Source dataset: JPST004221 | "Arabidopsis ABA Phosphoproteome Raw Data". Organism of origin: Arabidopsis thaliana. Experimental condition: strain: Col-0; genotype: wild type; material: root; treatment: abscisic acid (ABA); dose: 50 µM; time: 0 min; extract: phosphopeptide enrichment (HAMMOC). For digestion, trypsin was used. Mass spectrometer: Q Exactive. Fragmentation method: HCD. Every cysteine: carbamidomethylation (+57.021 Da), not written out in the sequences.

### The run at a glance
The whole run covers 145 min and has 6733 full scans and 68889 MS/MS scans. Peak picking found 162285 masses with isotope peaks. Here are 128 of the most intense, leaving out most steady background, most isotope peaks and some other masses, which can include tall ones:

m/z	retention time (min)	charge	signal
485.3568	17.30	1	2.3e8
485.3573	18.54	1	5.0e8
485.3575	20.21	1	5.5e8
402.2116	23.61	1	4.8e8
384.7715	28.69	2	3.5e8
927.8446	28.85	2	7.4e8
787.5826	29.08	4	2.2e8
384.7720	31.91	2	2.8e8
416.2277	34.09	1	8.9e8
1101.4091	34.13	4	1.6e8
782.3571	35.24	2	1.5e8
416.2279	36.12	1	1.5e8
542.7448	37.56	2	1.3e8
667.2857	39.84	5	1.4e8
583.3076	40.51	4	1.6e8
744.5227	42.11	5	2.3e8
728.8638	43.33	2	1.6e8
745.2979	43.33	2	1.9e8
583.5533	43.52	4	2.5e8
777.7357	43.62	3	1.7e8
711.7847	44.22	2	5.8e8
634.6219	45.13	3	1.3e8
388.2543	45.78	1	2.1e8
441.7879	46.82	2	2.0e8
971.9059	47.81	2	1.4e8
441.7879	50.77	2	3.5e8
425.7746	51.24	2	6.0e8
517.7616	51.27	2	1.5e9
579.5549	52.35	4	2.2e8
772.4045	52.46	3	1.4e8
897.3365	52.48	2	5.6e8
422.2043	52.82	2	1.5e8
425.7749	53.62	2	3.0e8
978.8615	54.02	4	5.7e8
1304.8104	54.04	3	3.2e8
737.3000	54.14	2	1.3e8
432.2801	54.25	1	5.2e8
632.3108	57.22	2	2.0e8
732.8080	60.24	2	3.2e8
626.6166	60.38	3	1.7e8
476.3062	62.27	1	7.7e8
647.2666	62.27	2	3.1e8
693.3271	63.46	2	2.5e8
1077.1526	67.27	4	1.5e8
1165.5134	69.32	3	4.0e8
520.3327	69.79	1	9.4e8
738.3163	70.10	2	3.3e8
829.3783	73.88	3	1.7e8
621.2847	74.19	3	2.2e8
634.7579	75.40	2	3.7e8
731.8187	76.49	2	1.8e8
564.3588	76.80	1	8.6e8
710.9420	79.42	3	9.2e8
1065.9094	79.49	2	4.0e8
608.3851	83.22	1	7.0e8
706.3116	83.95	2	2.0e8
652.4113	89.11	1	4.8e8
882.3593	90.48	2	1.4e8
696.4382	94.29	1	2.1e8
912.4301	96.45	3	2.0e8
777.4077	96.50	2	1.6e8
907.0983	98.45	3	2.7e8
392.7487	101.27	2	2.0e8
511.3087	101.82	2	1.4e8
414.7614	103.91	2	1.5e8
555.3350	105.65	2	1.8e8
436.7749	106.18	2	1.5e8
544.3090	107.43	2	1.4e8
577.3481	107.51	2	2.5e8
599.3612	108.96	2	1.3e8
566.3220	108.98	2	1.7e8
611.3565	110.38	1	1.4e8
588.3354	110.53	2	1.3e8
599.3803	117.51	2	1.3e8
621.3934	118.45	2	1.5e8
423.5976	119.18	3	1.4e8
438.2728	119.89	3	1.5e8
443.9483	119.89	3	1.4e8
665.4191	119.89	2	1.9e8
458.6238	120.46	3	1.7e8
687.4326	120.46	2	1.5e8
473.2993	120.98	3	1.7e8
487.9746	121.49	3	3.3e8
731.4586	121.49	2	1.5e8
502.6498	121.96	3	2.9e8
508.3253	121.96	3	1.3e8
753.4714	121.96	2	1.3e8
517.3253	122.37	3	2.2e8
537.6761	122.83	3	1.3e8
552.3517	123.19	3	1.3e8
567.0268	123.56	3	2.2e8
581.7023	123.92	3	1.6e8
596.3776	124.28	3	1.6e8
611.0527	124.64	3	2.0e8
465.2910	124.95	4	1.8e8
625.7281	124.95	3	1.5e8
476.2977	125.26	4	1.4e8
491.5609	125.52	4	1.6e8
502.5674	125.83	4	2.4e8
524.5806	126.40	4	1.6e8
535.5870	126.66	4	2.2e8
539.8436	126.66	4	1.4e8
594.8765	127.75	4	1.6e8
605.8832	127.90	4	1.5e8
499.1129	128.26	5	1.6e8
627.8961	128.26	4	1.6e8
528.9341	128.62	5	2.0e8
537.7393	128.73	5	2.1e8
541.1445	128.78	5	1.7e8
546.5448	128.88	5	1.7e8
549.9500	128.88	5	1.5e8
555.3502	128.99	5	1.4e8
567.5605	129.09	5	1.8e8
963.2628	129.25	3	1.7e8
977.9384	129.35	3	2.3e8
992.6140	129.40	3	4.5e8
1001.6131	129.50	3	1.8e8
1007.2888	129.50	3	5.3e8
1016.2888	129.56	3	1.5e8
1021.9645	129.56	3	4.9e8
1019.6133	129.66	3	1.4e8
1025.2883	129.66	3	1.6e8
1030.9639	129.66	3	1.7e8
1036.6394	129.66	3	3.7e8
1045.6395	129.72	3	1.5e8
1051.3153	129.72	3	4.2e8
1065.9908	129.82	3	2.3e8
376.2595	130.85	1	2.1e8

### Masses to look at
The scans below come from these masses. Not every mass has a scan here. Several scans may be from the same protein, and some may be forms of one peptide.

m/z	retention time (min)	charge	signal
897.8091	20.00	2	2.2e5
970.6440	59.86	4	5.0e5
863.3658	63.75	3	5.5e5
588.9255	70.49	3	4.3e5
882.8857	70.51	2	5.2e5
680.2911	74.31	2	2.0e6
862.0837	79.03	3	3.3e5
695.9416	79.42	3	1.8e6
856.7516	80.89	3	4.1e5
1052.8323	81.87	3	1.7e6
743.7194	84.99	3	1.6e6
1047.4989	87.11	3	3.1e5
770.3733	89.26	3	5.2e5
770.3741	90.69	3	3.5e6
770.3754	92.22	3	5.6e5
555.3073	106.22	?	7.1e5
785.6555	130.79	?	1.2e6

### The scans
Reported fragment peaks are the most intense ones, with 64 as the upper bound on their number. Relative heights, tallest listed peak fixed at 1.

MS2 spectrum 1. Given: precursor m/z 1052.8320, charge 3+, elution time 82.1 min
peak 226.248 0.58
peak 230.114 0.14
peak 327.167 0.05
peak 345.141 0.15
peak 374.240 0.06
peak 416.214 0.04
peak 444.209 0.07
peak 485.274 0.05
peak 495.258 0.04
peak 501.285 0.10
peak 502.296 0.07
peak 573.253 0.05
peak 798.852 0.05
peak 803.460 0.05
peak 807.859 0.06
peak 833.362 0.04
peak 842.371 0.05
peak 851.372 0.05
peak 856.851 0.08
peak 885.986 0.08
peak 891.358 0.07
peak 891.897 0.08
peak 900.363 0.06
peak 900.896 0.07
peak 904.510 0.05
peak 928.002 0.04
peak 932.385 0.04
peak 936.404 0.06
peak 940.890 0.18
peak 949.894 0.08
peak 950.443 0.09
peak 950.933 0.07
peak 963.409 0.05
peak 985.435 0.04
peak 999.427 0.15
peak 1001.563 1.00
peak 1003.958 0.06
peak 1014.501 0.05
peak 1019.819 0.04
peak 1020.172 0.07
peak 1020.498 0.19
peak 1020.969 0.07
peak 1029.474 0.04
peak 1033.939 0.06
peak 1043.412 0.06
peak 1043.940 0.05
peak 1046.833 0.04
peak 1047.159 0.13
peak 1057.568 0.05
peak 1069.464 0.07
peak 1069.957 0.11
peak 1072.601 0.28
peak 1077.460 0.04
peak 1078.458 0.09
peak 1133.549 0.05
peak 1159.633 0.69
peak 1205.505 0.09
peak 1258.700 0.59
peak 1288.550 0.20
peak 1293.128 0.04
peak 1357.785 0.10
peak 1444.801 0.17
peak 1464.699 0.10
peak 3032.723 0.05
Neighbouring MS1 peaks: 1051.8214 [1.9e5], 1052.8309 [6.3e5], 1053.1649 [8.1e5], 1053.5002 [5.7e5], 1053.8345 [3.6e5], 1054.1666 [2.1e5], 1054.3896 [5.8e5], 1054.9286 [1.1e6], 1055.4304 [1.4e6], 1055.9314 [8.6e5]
Peptide: TQDVEM(+15.99)KDNQT(+79.97)PTQSVVSAPTSTLQNLK
Assignment confidence: 99%
Matched peaks:
- 374.240: y3
- 502.296: y4
- 803.460: y7
- 904.510: y8
- 1001.563: y9
- 501.285: y9^2+
- 1072.601: y10
- 1159.633: y11
- 1258.700: y12
- 1444.801: y14
- 885.986: y17^2+
- 230.114: b2
- 345.141: b3
- 444.209: b4
- 573.253: b5
- 963.409: b8
- 1077.460: b9
- 1205.505: b10
- 856.851: b14^2+
- 900.363: b15^2+
- 949.894: b16^2+
- 999.427: b17^2+
- 1078.458: b19^2+
- 485.274: y4-17
- 1288.550: b11-98
- 807.859: b14-98^2+
- 851.372: b15-98^2+
- 891.358: b15-18^2+
- 940.890: b16-18^2+
- 950.443: b17-98^2+
- 1033.939: b18-18^2+
- 1029.474: b19-98^2+
- 1069.464: b19-18^2+
- 1069.957: b19-17^2+
- 416.214: a4
- 1020.172: precursor-98^3+
- 1046.833: precursor-18^3+
- 1047.159: precursor-17^3+
- 327.167: int(PTQ)

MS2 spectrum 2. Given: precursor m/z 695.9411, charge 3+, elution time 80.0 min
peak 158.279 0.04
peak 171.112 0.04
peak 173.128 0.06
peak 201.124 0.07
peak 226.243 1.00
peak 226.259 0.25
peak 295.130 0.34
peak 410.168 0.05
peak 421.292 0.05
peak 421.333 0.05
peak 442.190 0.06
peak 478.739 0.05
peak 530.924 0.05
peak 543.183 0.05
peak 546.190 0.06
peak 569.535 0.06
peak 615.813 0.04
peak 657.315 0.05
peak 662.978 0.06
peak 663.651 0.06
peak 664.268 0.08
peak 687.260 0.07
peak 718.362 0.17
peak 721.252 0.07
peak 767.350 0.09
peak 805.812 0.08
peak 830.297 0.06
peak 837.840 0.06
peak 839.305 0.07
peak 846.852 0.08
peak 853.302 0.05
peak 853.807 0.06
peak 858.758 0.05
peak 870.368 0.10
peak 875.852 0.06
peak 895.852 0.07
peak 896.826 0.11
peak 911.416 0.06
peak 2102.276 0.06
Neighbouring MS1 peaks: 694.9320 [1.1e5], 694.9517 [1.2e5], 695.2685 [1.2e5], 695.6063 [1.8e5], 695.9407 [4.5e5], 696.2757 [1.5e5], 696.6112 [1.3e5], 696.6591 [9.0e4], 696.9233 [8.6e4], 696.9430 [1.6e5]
Peptide: unassigned

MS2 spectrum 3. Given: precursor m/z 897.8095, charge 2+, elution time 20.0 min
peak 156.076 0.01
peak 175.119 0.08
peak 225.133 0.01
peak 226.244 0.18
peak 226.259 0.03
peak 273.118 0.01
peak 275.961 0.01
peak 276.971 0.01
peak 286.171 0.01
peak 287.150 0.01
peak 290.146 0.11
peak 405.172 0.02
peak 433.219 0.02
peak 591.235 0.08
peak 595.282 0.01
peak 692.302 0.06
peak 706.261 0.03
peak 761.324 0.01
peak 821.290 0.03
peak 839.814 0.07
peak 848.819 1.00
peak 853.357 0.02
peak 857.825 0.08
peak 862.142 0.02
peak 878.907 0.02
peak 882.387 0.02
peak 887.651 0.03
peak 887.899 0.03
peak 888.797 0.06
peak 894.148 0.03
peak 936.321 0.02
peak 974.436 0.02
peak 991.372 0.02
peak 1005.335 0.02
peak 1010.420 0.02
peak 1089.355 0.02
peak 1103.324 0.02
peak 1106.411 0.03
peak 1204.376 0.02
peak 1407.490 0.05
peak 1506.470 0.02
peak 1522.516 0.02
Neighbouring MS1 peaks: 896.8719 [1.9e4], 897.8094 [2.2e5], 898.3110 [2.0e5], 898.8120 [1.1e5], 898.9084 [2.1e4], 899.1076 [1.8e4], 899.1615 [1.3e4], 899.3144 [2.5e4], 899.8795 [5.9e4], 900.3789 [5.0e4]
Peptide: FRESGDS(+79.97)DDDGEDDR
Assignment confidence: 99%
Matched peaks:
- 175.119: y1
- 290.146: y2
- 405.172: y3
- 591.235: y5
- 706.261: y6
- 821.290: y7
- 936.321: y8
- 1103.324: y9
- 433.219: b3
- 692.302: b6
- 1089.355: b9
- 1204.376: b10
- 273.118: y2-17
- 1005.335: y9-98
- 286.171: b2-18
- 287.150: b2-17
- 761.324: b7-98
- 991.372: b9-98
- 1106.411: b10-98
- 1407.490: b13-98
- 1522.516: b14-98
- 848.819: precursor-98^2+
- 888.797: precursor-18^2+

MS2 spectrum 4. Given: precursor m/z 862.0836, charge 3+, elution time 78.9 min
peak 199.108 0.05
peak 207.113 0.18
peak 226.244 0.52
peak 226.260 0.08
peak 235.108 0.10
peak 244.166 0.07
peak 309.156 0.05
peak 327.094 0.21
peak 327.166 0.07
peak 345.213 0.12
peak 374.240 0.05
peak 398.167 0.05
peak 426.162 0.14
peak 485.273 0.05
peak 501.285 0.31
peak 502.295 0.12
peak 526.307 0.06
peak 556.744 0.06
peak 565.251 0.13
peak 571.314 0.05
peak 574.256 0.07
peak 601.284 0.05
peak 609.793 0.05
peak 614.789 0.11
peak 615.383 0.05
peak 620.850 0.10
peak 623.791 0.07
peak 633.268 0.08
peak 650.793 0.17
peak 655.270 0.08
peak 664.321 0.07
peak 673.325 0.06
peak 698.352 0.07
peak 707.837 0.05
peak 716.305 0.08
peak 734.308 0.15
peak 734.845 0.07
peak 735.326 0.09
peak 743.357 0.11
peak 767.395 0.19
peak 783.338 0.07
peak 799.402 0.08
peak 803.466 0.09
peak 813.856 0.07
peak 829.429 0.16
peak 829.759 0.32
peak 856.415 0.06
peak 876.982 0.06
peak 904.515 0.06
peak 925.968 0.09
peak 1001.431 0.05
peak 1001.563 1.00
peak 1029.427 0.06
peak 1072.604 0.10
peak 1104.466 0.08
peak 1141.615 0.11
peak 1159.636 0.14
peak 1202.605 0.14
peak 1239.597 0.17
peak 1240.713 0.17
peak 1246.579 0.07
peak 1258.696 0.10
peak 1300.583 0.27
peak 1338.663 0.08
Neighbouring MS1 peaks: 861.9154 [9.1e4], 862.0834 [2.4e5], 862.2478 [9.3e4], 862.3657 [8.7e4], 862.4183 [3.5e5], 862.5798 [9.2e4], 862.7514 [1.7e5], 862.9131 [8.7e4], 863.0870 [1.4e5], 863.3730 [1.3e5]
Compared with scan 1, the neutral mass is about 572.25 Da lighter. Recurring here: scan 1's y3, y4, y7, y8, y9, y9^2+ and y10. Shifted by that mass: that scan's b10 to 633.268 (b5 here).
Peptide: M(+15.99)KDNQTPTQSVVS(+79.97)APTSTLQNLK
Assignment confidence: 50%
Also possible: M(+15.99)KDNQTPTQS(+79.97)VVSAPTSTLQNLK, 35%; M(+15.99)KDNQTPT(+79.97)QSVVSAPTSTLQNLK, 10%
Matched peaks (best match):
- 374.240: y3
- 502.295: y4
- 615.383: y5
- 803.466: y7
- 904.515: y8
- 1001.563: y9
- 501.285: y9^2+
- 1072.604: y10
- 1239.597: y11
- 1338.663: y12
- 925.968: y17^2+
- 633.268: b5
- 734.308: b6
- 574.256: b10^2+
- 1246.579: b11
- 623.791: b11^2+
- 673.325: b12^2+
- 485.273: y4-17
- 1141.615: y11-98
- 571.314: y11-98^2+
- 620.850: y12-98^2+
- 876.982: y17-98^2+
- 327.166: b3-64
- 716.305: b6-18
- 565.251: b10-18^2+
- 614.789: b11-18^2+
- 664.321: b12-18^2+
- 707.837: b13-98^2+
- 743.357: b14-98^2+
- 783.338: b14-18^2+
- 829.429: precursor-98^3+
- 856.415: precursor-17^3+
- 199.108: int(TP)
- 829.759: precursor-98^3+ 13C

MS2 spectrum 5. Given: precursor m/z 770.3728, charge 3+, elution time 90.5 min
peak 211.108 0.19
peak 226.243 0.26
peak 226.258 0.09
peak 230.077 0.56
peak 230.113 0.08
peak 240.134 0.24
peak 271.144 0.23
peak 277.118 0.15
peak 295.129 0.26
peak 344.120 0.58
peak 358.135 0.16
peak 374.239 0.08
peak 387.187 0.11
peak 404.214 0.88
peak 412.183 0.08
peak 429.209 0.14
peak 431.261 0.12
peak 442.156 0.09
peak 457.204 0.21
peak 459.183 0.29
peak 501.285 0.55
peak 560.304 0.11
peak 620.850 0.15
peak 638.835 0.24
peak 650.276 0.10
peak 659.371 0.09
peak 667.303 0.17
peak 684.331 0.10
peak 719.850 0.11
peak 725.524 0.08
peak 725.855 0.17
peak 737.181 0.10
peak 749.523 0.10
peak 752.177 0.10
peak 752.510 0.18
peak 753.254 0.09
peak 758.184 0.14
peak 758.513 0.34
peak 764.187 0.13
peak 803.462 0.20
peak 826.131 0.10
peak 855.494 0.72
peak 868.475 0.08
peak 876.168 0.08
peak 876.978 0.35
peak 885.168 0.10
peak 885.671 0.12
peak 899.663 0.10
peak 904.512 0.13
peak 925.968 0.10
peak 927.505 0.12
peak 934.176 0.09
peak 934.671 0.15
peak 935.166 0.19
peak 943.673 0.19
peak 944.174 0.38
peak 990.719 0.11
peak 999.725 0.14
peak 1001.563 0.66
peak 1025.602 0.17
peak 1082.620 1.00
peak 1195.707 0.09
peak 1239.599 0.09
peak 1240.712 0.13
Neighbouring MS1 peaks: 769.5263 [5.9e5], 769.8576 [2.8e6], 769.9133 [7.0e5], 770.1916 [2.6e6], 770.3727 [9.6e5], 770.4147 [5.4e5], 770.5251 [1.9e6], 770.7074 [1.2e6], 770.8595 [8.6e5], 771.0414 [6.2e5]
Compared with scan 1, this peptide measures about 847.38 Da lighter. Recurring here: scan 1's y3, y7, y8, y9 and y9^2+. Shifted by that mass: that scan's b9 to 230.077 (b2 here), b10 to 358.135 (b3 here).
Peptide: DNQTPTQSVVS(+79.97)APTSTLQNLK
Assignment confidence: 85%
Matched peaks:
- 374.239: y3
- 803.462: y7
- 904.512: y8
- 1001.563: y9
- 501.285: y9^2+
- 1239.599: y11
- 925.968: y17^2+
- 230.077: b2
- 358.135: b3
- 459.183: b4
- 620.850: y12-98^2+
- 876.978: y17-98^2+
- 927.505: y18-98^2+
- 442.156: b4-17
- 387.187: int(PTST)

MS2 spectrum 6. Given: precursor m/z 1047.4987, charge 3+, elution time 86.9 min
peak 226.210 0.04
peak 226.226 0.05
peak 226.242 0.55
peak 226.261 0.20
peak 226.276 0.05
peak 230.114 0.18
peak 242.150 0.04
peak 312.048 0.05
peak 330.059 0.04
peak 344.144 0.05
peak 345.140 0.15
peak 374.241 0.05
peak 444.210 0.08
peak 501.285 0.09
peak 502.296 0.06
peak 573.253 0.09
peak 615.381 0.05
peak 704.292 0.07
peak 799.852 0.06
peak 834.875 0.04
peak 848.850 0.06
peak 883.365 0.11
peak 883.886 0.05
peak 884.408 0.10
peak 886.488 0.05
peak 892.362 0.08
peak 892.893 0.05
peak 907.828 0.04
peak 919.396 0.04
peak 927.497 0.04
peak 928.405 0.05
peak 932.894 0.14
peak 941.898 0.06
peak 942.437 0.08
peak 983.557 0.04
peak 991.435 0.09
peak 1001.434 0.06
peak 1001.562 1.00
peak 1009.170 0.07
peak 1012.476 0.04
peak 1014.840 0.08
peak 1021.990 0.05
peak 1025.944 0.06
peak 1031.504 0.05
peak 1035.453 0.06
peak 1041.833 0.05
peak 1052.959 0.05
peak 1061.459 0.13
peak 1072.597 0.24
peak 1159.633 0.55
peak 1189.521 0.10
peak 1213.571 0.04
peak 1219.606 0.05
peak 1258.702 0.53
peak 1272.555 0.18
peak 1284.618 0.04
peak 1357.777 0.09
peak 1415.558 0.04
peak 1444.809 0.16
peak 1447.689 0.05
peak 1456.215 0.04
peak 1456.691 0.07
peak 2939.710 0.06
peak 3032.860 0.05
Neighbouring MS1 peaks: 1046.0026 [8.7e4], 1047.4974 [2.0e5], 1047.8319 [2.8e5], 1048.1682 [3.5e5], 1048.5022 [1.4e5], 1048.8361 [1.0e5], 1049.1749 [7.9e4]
Against scan 1, the neutral mass is about 16.00 Da lighter. Shared peaks include that scan's y3, y4, y9, y9^2+, y10, y11, y12 and y14. Shifted by that mass, divided by the ion's charge: scan 1's b9 to 1061.459, b10 to 1189.521, b14^2+ to 848.850, b15^2+ to 892.362, b16^2+ to 941.898.
Peptide: TQDVEMKDNQT(+79.97)PTQSVVSAPTSTLQNLK
Assignment confidence: 95%
Matched peaks:
- 374.241: y3
- 502.296: y4
- 615.381: y5
- 1001.562: y9
- 501.285: y9^2+
- 1072.597: y10
- 1159.633: y11
- 1258.702: y12
- 1357.777: y13
- 1444.809: y14
- 1284.618: y23^2+
- 230.114: b2
- 345.140: b3
- 444.210: b4
- 573.253: b5
- 704.292: b6
- 1061.459: b9
- 1189.521: b10
- 848.850: b14^2+
- 892.362: b15^2+
- 941.898: b16^2+
- 991.435: b17^2+
- 983.557: y9-18
- 927.497: y18-98^2+
- 1031.504: y19-18^2+
- 1447.689: y26-17^2+
- 1272.555: b11-98
- 799.852: b14-98^2+
- 883.365: b15-18^2+
- 932.894: b16-18^2+
- 942.437: b17-98^2+
- 1025.944: b18-18^2+
- 1014.840: precursor-98^3+
- 1041.833: precursor-17^3+
- 242.150: int(LQ)
- 344.144: int(DVE)

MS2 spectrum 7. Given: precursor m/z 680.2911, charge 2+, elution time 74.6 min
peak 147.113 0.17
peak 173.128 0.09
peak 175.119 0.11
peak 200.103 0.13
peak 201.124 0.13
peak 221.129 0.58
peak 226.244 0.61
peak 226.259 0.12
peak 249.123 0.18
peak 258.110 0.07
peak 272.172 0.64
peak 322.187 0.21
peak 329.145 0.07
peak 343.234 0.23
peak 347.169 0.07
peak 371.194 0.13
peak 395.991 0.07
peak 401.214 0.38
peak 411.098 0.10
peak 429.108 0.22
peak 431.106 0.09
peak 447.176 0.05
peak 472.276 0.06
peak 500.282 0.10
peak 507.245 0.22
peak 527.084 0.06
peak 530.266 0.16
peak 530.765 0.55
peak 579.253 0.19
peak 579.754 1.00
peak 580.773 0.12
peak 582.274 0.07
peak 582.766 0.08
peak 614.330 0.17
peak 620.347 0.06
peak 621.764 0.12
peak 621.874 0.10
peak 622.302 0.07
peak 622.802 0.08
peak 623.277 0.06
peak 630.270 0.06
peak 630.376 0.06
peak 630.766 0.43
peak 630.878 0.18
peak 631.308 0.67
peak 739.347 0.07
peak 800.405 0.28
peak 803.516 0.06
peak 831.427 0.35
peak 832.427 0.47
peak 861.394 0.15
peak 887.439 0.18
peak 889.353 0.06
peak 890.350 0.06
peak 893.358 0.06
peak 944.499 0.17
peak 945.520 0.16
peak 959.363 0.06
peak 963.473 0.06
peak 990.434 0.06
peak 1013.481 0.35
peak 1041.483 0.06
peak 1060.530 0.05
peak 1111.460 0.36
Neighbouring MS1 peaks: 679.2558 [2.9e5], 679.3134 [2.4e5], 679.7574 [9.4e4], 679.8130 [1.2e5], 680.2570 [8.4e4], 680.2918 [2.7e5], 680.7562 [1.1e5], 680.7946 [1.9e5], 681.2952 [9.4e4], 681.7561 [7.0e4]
Peptide: TFS(+79.97)GSWNVEPR
Assignment confidence: 95%
Matched peaks:
- 175.119: y1
- 272.172: y2
- 401.214: y3
- 500.282: y4
- 614.330: y5
- 800.405: y6
- 887.439: y7
- 1111.460: y9
- 249.123: b2
- 959.363: b8
- 1013.481: y9-98
- 507.245: y9-98^2+
- 580.773: y10-98^2+
- 861.394: b8-98
- 990.434: b9-98
- 221.129: a2
- 631.308: precursor-98^2+

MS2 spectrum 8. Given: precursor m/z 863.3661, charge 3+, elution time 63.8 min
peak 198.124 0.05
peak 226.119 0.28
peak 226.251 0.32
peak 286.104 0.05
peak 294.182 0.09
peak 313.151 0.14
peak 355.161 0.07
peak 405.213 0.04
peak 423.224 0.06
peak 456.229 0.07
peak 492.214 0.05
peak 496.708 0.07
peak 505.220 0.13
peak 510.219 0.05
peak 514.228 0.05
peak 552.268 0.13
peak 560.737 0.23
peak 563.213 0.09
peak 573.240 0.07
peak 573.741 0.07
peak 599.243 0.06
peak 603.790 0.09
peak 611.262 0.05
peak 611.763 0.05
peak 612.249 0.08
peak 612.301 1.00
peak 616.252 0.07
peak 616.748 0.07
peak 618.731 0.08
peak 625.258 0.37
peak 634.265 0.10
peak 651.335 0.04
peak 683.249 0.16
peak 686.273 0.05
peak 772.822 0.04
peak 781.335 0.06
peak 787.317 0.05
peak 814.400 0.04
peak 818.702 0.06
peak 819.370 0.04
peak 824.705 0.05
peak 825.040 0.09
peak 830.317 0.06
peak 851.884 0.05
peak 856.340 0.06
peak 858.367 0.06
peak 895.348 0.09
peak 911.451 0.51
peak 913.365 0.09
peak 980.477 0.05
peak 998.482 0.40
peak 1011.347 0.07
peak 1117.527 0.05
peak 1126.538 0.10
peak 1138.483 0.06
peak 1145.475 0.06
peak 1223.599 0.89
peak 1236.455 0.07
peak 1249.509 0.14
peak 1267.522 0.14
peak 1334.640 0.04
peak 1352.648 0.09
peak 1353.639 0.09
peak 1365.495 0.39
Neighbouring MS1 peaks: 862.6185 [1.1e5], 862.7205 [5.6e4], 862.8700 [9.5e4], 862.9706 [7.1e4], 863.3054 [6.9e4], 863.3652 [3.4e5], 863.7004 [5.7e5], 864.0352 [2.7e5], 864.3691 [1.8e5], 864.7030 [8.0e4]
Peptide: SSEASHSTS(+79.97)GPQEPQSPYVEEFK
Assignment confidence: 85%
Also possible: SSEASHST(+79.97)SGPQEPQSPYVEEFK, 10%
Matched peaks (best match):
- 294.182: y2
- 423.224: y3
- 552.268: y4
- 651.335: y5
- 814.400: y6
- 911.451: y7
- 456.229: y7^2+
- 998.482: y8
- 1126.538: y9
- 1223.599: y10
- 612.301: y10^2+
- 1352.648: y11
- 599.243: b6
- 686.273: b7
- 787.317: b8
- 1011.347: b10
- 1236.455: b12
- 618.731: b12^2+
- 1365.495: b13
- 683.249: b13^2+
- 405.213: y3-18
- 980.477: y8-18
- 603.790: y10-17^2+
- 1334.640: y11-18
- 286.104: b3-18
- 856.340: b9-98
- 913.365: b10-98
- 1138.483: b12-98
- 1267.522: b13-98
- 634.265: b13-98^2+
- 830.317: b16-18^2+
- 198.124: int(PQ-28)
- 226.119: int(PQ)
- 313.151: int(PQS)
- 355.161: int(PQE)

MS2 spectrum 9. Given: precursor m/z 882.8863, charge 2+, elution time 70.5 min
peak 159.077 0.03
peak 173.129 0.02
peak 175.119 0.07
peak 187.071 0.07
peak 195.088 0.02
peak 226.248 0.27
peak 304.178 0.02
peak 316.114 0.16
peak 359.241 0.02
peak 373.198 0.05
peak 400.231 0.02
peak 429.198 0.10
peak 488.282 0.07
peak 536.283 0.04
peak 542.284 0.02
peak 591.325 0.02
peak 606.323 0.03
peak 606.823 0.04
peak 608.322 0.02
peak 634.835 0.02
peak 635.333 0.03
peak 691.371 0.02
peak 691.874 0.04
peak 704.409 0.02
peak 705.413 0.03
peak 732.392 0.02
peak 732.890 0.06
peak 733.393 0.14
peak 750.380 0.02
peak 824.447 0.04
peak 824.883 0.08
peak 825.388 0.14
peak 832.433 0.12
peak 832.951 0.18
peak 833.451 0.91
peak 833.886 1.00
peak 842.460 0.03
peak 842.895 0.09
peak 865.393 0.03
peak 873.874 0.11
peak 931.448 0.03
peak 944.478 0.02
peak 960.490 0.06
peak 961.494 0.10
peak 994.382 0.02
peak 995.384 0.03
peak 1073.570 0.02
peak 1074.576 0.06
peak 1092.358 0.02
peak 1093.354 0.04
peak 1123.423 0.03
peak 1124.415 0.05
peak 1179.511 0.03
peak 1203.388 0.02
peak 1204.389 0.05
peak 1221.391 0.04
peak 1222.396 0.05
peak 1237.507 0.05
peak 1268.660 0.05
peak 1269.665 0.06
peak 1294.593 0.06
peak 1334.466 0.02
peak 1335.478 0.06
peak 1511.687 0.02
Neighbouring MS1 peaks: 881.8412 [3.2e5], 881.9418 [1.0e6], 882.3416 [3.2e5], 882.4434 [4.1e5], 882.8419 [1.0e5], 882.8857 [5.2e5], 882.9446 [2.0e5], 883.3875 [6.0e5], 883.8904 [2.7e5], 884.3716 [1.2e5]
Peptide: RFS(+79.97)GTQEEFDEALR
Assignment confidence: 90%
Matched peaks:
- 175.119: y1
- 359.241: y3
- 488.282: y4
- 750.380: y6
- 1294.593: y11
- 304.178: b2
- 373.198: b3-98
- 1179.511: b10-98
- 873.874: precursor-18^2+
- 316.114: int(DEA)
- 429.198: int(DEAL)

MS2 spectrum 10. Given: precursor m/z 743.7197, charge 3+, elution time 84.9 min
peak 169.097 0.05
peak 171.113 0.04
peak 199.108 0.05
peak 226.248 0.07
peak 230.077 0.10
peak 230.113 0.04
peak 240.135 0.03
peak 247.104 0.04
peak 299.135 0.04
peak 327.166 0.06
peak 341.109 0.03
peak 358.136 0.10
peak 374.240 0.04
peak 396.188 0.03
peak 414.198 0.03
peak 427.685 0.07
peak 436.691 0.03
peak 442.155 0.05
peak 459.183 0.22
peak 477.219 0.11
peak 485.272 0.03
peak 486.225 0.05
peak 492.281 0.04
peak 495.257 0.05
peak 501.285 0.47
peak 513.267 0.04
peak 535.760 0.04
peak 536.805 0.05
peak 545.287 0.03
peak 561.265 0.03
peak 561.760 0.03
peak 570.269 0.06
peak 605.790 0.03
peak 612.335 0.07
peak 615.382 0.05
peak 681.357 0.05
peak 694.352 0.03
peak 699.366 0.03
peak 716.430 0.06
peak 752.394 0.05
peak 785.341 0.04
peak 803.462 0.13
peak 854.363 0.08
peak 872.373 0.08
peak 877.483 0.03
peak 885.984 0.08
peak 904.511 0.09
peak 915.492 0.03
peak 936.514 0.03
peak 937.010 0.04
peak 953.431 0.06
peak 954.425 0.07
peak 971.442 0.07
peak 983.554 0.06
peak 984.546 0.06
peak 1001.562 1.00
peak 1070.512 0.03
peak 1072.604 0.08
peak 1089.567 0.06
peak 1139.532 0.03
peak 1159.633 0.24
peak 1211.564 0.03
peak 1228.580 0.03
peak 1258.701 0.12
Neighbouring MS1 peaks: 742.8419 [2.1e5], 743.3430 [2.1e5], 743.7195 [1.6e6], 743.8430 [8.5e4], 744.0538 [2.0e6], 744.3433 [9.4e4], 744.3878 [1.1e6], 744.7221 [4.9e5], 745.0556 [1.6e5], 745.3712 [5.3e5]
Against scan 5, the neutral mass is about 79.96 Da lighter. Shared peaks include that scan's b2, b3, b4, y3, y7, y8, y9 and y9^2+. Shifted by that mass, divided by the ion's charge: scan 5's y11 to 1159.633, y17^2+ to 885.984.
Peptide: DNQTPTQSVVSAPTSTLQNLK
Assignment confidence: 99%
Matched peaks:
- 374.240: y3
- 615.382: y5
- 716.430: y6
- 803.462: y7
- 904.511: y8
- 1001.562: y9
- 501.285: y9^2+
- 1072.604: y10
- 536.805: y10^2+
- 1159.633: y11
- 1258.701: y12
- 885.984: y17^2+
- 936.514: y18^2+
- 230.077: b2
- 358.136: b3
- 459.183: b4
- 785.341: b7
- 872.373: b8
- 971.442: b9
- 1070.512: b10
- 1228.580: b12
- 485.272: y4-17
- 983.554: y9-18
- 492.281: y9-18^2+
- 341.109: b3-17
- 442.155: b4-17
- 854.363: b8-18
- 953.431: b9-18
- 954.425: b9-17
- 1139.532: b11-18
- 1211.564: b12-17
- 169.097: int(AP)
- 171.113: int(TP-28)
- 199.108: int(TP)
- 230.113: int(QT)
- 327.166: int(QTP)
- 414.198: int(PTQS)
- 513.267: int(PTQSV)
- 612.335: int(PTQSVV)
- 937.010: y18^2+ 13C

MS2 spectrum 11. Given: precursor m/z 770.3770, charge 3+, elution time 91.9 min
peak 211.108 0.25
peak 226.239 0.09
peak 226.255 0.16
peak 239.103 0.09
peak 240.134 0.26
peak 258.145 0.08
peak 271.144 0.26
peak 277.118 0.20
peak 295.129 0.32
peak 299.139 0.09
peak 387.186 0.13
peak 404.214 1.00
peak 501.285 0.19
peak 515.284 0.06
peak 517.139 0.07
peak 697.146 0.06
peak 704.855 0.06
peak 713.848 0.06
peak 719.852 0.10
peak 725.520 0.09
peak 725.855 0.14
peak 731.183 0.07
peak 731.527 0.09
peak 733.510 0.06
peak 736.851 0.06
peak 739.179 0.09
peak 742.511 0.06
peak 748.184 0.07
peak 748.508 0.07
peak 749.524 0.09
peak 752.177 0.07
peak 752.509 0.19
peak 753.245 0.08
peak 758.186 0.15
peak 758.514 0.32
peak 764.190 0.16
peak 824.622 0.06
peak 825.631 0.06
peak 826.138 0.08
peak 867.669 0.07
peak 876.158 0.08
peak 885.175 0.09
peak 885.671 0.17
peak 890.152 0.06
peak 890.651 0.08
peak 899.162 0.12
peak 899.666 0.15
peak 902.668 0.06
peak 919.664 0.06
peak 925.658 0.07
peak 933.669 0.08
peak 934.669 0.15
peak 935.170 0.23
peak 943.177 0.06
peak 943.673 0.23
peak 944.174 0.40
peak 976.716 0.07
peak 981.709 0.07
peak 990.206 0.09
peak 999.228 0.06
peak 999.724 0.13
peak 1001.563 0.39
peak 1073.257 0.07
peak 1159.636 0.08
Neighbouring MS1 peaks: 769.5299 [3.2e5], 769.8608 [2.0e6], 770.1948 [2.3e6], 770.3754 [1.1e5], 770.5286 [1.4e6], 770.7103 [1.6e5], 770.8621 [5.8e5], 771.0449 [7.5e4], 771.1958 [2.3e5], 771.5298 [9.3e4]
Peptide: DNQT(+79.97)PTQSVVSAPTSTLQNLK
Assignment confidence: 35%
Also possible: DNQTPTQS(+79.97)VVSAPTSTLQNLK, 20%; DNQTPT(+79.97)QSVVSAPTSTLQNLK, 5%
Matched peaks (best match):
- 1001.563: y9
- 501.285: y9^2+
- 1159.636: y11

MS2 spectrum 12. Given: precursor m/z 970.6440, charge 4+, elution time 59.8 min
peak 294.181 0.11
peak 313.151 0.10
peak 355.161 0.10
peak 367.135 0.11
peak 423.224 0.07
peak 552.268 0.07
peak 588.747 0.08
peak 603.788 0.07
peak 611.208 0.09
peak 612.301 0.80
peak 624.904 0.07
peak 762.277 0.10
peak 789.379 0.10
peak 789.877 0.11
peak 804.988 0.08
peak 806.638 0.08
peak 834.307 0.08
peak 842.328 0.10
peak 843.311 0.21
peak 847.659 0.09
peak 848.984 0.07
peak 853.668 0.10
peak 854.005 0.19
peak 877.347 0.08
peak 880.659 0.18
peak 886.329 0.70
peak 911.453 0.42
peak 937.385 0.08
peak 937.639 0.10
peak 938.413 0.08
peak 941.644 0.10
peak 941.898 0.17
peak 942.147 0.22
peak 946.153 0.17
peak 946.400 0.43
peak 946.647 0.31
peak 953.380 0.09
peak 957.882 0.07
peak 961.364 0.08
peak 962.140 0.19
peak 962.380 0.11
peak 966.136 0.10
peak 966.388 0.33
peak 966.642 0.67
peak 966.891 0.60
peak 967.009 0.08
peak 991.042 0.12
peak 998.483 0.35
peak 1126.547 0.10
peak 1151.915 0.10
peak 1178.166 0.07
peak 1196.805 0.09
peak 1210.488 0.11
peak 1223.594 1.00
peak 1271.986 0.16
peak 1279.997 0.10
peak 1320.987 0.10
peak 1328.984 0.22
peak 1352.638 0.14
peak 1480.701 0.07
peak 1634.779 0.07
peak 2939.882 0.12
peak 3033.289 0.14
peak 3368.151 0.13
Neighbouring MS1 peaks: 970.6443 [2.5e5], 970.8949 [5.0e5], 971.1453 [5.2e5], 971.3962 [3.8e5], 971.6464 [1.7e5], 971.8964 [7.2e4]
Peptide: NHDEDTS(+79.97)TS(+79.97)PKSSEASHSTSGPQEPQSPYVEEFK
Assignment confidence: 10%
Also possible: NHDEDTSTS(+79.97)PKSSEAS(+79.97)HSTSGPQEPQSPYVEEFK, 10%; NHDEDTSTS(+79.97)PKSS(+79.97)EASHSTSGPQEPQSPYVEEFK, 5%; NHDEDTSTS(+79.97)PKSSEASHS(+79.97)TSGPQEPQSPYVEEFK, 5%
Matched peaks (best match):
- 294.181: y2
- 423.224: y3
- 552.268: y4
- 911.453: y7
- 998.483: y8
- 1126.547: y9
- 1223.594: y10
- 612.301: y10^2+
- 1352.638: y11
- 1480.701: y12
- 789.379: y13^2+
- 1634.779: y14
- 367.135: b3
- 611.208: b5
- 1151.915: b21^2+
- 843.311: b23^3+
- 1328.984: b24^2+
- 886.329: b24^3+
- 961.364: b26^3+
- 603.788: y10-17^2+
- 1279.997: b24-98^2+
- 946.153: precursor-98^4+
- 966.136: precursor-18^4+
- 966.388: precursor-17^4+
- 313.151: int(PQS)
- 355.161: int(PQE)
- 789.877: y13^2+ 13C
- 946.400: precursor-98^4+ 13C
- 946.647: precursor-98^4+ 13C2
- 966.642: precursor-17^4+ 13C
- 966.891: precursor-17^4+ 13C2

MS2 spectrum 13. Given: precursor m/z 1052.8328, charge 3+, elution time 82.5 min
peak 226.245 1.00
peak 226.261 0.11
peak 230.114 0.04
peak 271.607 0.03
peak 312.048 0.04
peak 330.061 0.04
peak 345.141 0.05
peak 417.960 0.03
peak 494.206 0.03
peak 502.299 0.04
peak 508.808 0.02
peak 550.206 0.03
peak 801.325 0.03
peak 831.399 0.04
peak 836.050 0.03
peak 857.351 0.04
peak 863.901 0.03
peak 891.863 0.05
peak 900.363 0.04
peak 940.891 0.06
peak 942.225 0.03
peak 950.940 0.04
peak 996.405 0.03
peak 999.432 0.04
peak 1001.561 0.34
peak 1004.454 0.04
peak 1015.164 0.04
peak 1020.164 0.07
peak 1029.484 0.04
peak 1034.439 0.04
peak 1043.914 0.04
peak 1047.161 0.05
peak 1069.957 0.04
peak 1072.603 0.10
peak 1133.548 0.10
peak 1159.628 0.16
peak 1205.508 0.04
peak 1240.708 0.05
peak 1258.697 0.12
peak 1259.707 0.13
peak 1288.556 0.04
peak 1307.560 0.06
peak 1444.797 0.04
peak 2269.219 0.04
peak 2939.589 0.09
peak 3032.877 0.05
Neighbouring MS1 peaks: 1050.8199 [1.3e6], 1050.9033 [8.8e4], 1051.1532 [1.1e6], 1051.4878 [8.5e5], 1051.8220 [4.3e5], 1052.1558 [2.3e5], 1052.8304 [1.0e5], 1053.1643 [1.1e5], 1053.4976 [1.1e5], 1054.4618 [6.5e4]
The same precursor as scan 1 and at about the same time. Recurring here: that scan's b15^2+, b17^2+, y4, y9, y10, y11, y12 and y14.
Peptide: TQDVEM(+15.99)KDNQT(+79.97)PTQSVVSAPTSTLQNLK
Assignment confidence: 80%
Also possible: TQDVEM(+15.99)KDNQTPT(+79.97)QSVVSAPTSTLQNLK, 5%
Matched peaks (best match):
- 502.299: y4
- 1001.561: y9
- 1072.603: y10
- 1159.628: y11
- 1258.697: y12
- 1444.797: y14
- 230.114: b2
- 345.141: b3
- 1205.508: b10
- 900.363: b15^2+
- 999.432: b17^2+
- 1288.556: b11-98
- 940.891: b16-18^2+
- 1034.439: b18-17^2+
- 1029.484: b19-98^2+
- 1069.957: b19-17^2+
- 1020.164: precursor-98^3+
- 1047.161: precursor-17^3+
- 1259.707: y12 13C

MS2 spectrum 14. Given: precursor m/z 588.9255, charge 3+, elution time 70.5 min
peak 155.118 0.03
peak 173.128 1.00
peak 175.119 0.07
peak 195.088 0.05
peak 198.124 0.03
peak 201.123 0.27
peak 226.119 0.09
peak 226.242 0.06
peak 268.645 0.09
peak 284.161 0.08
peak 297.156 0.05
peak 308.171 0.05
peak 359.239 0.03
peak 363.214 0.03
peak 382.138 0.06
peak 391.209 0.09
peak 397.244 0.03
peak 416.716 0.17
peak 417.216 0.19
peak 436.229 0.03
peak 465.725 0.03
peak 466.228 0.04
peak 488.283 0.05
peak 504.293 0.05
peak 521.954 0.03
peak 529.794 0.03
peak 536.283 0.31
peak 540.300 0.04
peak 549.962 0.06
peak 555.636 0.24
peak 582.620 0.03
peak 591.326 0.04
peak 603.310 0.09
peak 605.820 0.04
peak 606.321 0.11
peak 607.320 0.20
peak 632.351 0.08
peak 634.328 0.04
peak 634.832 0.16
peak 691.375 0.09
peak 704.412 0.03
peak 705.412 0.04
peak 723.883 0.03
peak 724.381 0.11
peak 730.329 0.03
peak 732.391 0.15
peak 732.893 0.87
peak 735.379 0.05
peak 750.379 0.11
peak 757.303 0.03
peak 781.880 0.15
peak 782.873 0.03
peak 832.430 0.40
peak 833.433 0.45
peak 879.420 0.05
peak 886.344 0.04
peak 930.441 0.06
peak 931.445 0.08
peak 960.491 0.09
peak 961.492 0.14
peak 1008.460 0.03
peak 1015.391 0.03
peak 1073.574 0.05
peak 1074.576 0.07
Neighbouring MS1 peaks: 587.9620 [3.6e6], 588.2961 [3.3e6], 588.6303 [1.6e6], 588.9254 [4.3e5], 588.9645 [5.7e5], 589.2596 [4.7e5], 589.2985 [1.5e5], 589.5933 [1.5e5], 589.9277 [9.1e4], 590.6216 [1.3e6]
Same neutral mass as scan 9, in a different charge state and at about the same time. A modification may sit on another residue here, which would move the fragments between the two sites. The peaks in common include scan 9's y1, y3, y4 and y6.
Peptide: RFSGT(+79.97)QEEFDEALR
Assignment confidence: 85%
Also possible: RFS(+79.97)GTQEEFDEALR, 5%
Matched peaks (best match):
- 175.119: y1
- 359.239: y3
- 488.283: y4
- 603.310: y5
- 750.379: y6
- 879.420: y7
- 1008.460: y8
- 391.209: b3
- 757.303: b6
- 886.344: b7
- 1015.391: b8
- 363.214: a3

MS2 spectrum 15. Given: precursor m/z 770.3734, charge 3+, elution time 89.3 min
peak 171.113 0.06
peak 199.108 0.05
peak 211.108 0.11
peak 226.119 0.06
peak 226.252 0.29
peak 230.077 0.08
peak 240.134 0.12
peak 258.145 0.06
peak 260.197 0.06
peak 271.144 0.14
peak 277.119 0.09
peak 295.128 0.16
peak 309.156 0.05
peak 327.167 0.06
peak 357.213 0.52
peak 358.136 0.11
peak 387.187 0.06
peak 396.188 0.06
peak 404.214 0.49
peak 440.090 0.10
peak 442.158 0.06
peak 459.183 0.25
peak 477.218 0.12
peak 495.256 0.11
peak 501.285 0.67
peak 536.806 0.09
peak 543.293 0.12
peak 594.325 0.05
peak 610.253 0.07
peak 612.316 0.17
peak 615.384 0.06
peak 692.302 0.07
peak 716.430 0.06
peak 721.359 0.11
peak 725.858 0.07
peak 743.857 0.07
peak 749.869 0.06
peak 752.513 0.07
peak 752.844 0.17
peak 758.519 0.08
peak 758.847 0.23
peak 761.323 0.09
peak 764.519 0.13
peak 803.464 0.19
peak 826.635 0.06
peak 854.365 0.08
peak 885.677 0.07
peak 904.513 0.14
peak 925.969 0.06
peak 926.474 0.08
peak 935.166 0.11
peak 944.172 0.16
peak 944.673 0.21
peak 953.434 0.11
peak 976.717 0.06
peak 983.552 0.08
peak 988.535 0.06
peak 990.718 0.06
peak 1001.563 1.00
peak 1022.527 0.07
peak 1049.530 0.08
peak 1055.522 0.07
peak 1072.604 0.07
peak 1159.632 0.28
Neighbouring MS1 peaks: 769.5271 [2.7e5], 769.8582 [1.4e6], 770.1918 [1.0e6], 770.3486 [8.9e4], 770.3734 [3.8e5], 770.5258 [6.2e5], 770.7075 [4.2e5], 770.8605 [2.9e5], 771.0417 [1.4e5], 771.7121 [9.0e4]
Same precursor as scan 5. A modification may sit on another residue here, which would move the fragments between the two sites. The peaks in common include that scan's b2, b3, b4, y7, y8, y9, y9^2+ and y17^2+.
Peptide: DNQTPTQS(+79.97)VVSAPTSTLQNLK
Assignment confidence: 65%
Also possible: DNQTPT(+79.97)QSVVSAPTSTLQNLK, 30%
Matched peaks (best match):
- 260.197: y2
- 615.384: y5
- 716.430: y6
- 803.464: y7
- 904.513: y8
- 1001.563: y9
- 501.285: y9^2+
- 1072.604: y10
- 536.806: y10^2+
- 1159.632: y11
- 925.969: y17^2+
- 230.077: b2
- 358.136: b3
- 459.183: b4
- 357.213: y3-17
- 983.552: y9-18
- 442.158: b4-17
- 854.365: b8-98
- 953.434: b9-98
- 171.113: int(TP-28)
- 199.108: int(TP)
- 240.134: int(VSA-18)
- 258.145: int(VSA)
- 309.156: int(QTP-18)
- 327.167: int(QTP)
- 387.187: int(PTST)
- 692.302: int(PTQS(+79.97)VV)
- 926.474: y17^2+ 13C

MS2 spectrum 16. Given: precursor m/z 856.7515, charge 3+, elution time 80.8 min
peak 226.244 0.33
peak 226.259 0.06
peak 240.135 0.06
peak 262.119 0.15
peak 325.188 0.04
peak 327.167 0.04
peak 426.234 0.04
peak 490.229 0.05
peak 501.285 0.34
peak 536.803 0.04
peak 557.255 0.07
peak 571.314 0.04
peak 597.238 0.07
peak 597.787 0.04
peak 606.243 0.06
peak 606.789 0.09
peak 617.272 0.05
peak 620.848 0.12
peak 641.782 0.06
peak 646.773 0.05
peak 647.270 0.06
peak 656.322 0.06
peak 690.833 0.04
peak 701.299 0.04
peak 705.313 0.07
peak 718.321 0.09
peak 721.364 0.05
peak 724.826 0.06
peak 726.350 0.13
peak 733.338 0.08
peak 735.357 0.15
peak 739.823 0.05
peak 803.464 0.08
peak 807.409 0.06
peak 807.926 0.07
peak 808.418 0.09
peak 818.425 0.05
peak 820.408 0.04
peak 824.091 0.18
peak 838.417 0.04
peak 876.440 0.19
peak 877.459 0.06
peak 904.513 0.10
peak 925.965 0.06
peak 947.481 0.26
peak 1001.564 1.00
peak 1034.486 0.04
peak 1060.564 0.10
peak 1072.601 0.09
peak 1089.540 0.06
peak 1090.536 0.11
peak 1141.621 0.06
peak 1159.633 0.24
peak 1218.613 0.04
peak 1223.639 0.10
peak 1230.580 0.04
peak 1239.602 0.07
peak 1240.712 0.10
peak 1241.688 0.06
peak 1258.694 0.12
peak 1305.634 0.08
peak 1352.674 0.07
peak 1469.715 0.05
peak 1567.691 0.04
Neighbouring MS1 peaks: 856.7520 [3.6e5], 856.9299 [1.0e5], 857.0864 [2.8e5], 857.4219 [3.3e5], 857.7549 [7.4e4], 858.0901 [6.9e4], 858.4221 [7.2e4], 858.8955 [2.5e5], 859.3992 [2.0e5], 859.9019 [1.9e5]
Relative to scan 5, this peptide measures about 259.14 Da heavier. Shared peaks include scan 5's y7, y8, y9, y9^2+ and y17^2+. Shifted by that mass: that scan's b3 to 617.272 (b5 here), b4 to 718.321 (b6 here).
Peptide: MKDNQTPTQS(+79.97)VVSAPTSTLQNLK
Assignment confidence: 60%
Also possible: MKDNQTPT(+79.97)QSVVSAPTSTLQNLK, 30%
Matched peaks (best match):
- 803.464: y7
- 904.513: y8
- 1001.564: y9
- 501.285: y9^2+
- 1072.601: y10
- 536.803: y10^2+
- 1159.633: y11
- 1258.694: y12
- 925.965: y17^2+
- 617.272: b5
- 718.321: b6
- 606.243: b10^2+
- 705.313: b12^2+
- 1567.691: b14
- 1141.621: y11-18
- 571.314: y11-18^2+
- 1241.688: y12-17
- 620.848: y12-18^2+
- 701.299: b6-17
- 557.255: b10-98^2+
- 597.238: b10-18^2+
- 606.789: b11-98^2+
- 646.773: b11-18^2+
- 647.270: b11-17^2+
- 656.322: b12-98^2+
- 739.823: b13-18^2+
- 1469.715: b14-98
- 735.357: b14-98^2+
- 824.091: precursor-98^3+
- 327.167: int(QTP)

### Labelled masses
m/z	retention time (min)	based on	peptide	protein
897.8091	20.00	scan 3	FRESGDS(+79.97)DDDGEDDR	CBP20
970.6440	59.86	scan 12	NHDEDTS(+79.97)TS(+79.97)PKSSEASHSTSGPQEPQSPYVEEFK (only a guess)	ATJ10, if the peptide is right
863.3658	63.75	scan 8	SSEASHSTS(+79.97)GPQEPQSPYVEEFK (site uncertain)	ATJ10
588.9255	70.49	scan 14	RFSGT(+79.97)QEEFDEALR (site uncertain)	CBP20
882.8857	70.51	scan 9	RFS(+79.97)GTQEEFDEALR	CBP20
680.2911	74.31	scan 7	TFS(+79.97)GSWNVEPR	OPL2
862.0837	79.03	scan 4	M(+15.99)KDNQTPTQSVVS(+79.97)APTSTLQNLK (site uncertain)	RPN3B
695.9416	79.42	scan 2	unassigned	-
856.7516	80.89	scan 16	MKDNQTPTQS(+79.97)VVSAPTSTLQNLK (site uncertain)	RPN3B
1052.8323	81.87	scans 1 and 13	TQDVEM(+15.99)KDNQT(+79.97)PTQSVVSAPTSTLQNLK	RPN3B
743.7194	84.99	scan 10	DNQTPTQSVVSAPTSTLQNLK	RPN3B
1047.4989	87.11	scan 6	TQDVEMKDNQT(+79.97)PTQSVVSAPTSTLQNLK	RPN3B
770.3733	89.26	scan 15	DNQTPTQS(+79.97)VVSAPTSTLQNLK (site uncertain)	RPN3B
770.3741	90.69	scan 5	DNQTPTQSVVS(+79.97)APTSTLQNLK	RPN3B
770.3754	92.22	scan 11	DNQT(+79.97)PTQSVVSAPTSTLQNLK (only a guess)	RPN3B, if the peptide is right
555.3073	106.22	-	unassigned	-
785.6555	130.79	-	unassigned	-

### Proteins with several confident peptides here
- Scans 1, 4, 5, 6, 10, 13, 15 and 16: 3 peptides of 26S proteasome non-ATPase regulatory subunit 3 homolog B (RPN3B, Q9LQR8). These scans cover residues 2-29 of its 487 residues. Scan 11 may belong here too.
- Scans 3, 9 and 14: 2 peptides of Nuclear cap-binding protein subunit 2 (CBP20, Q9XFD1). These scans cover residues 18-31 and 239-253 of its 257 residues.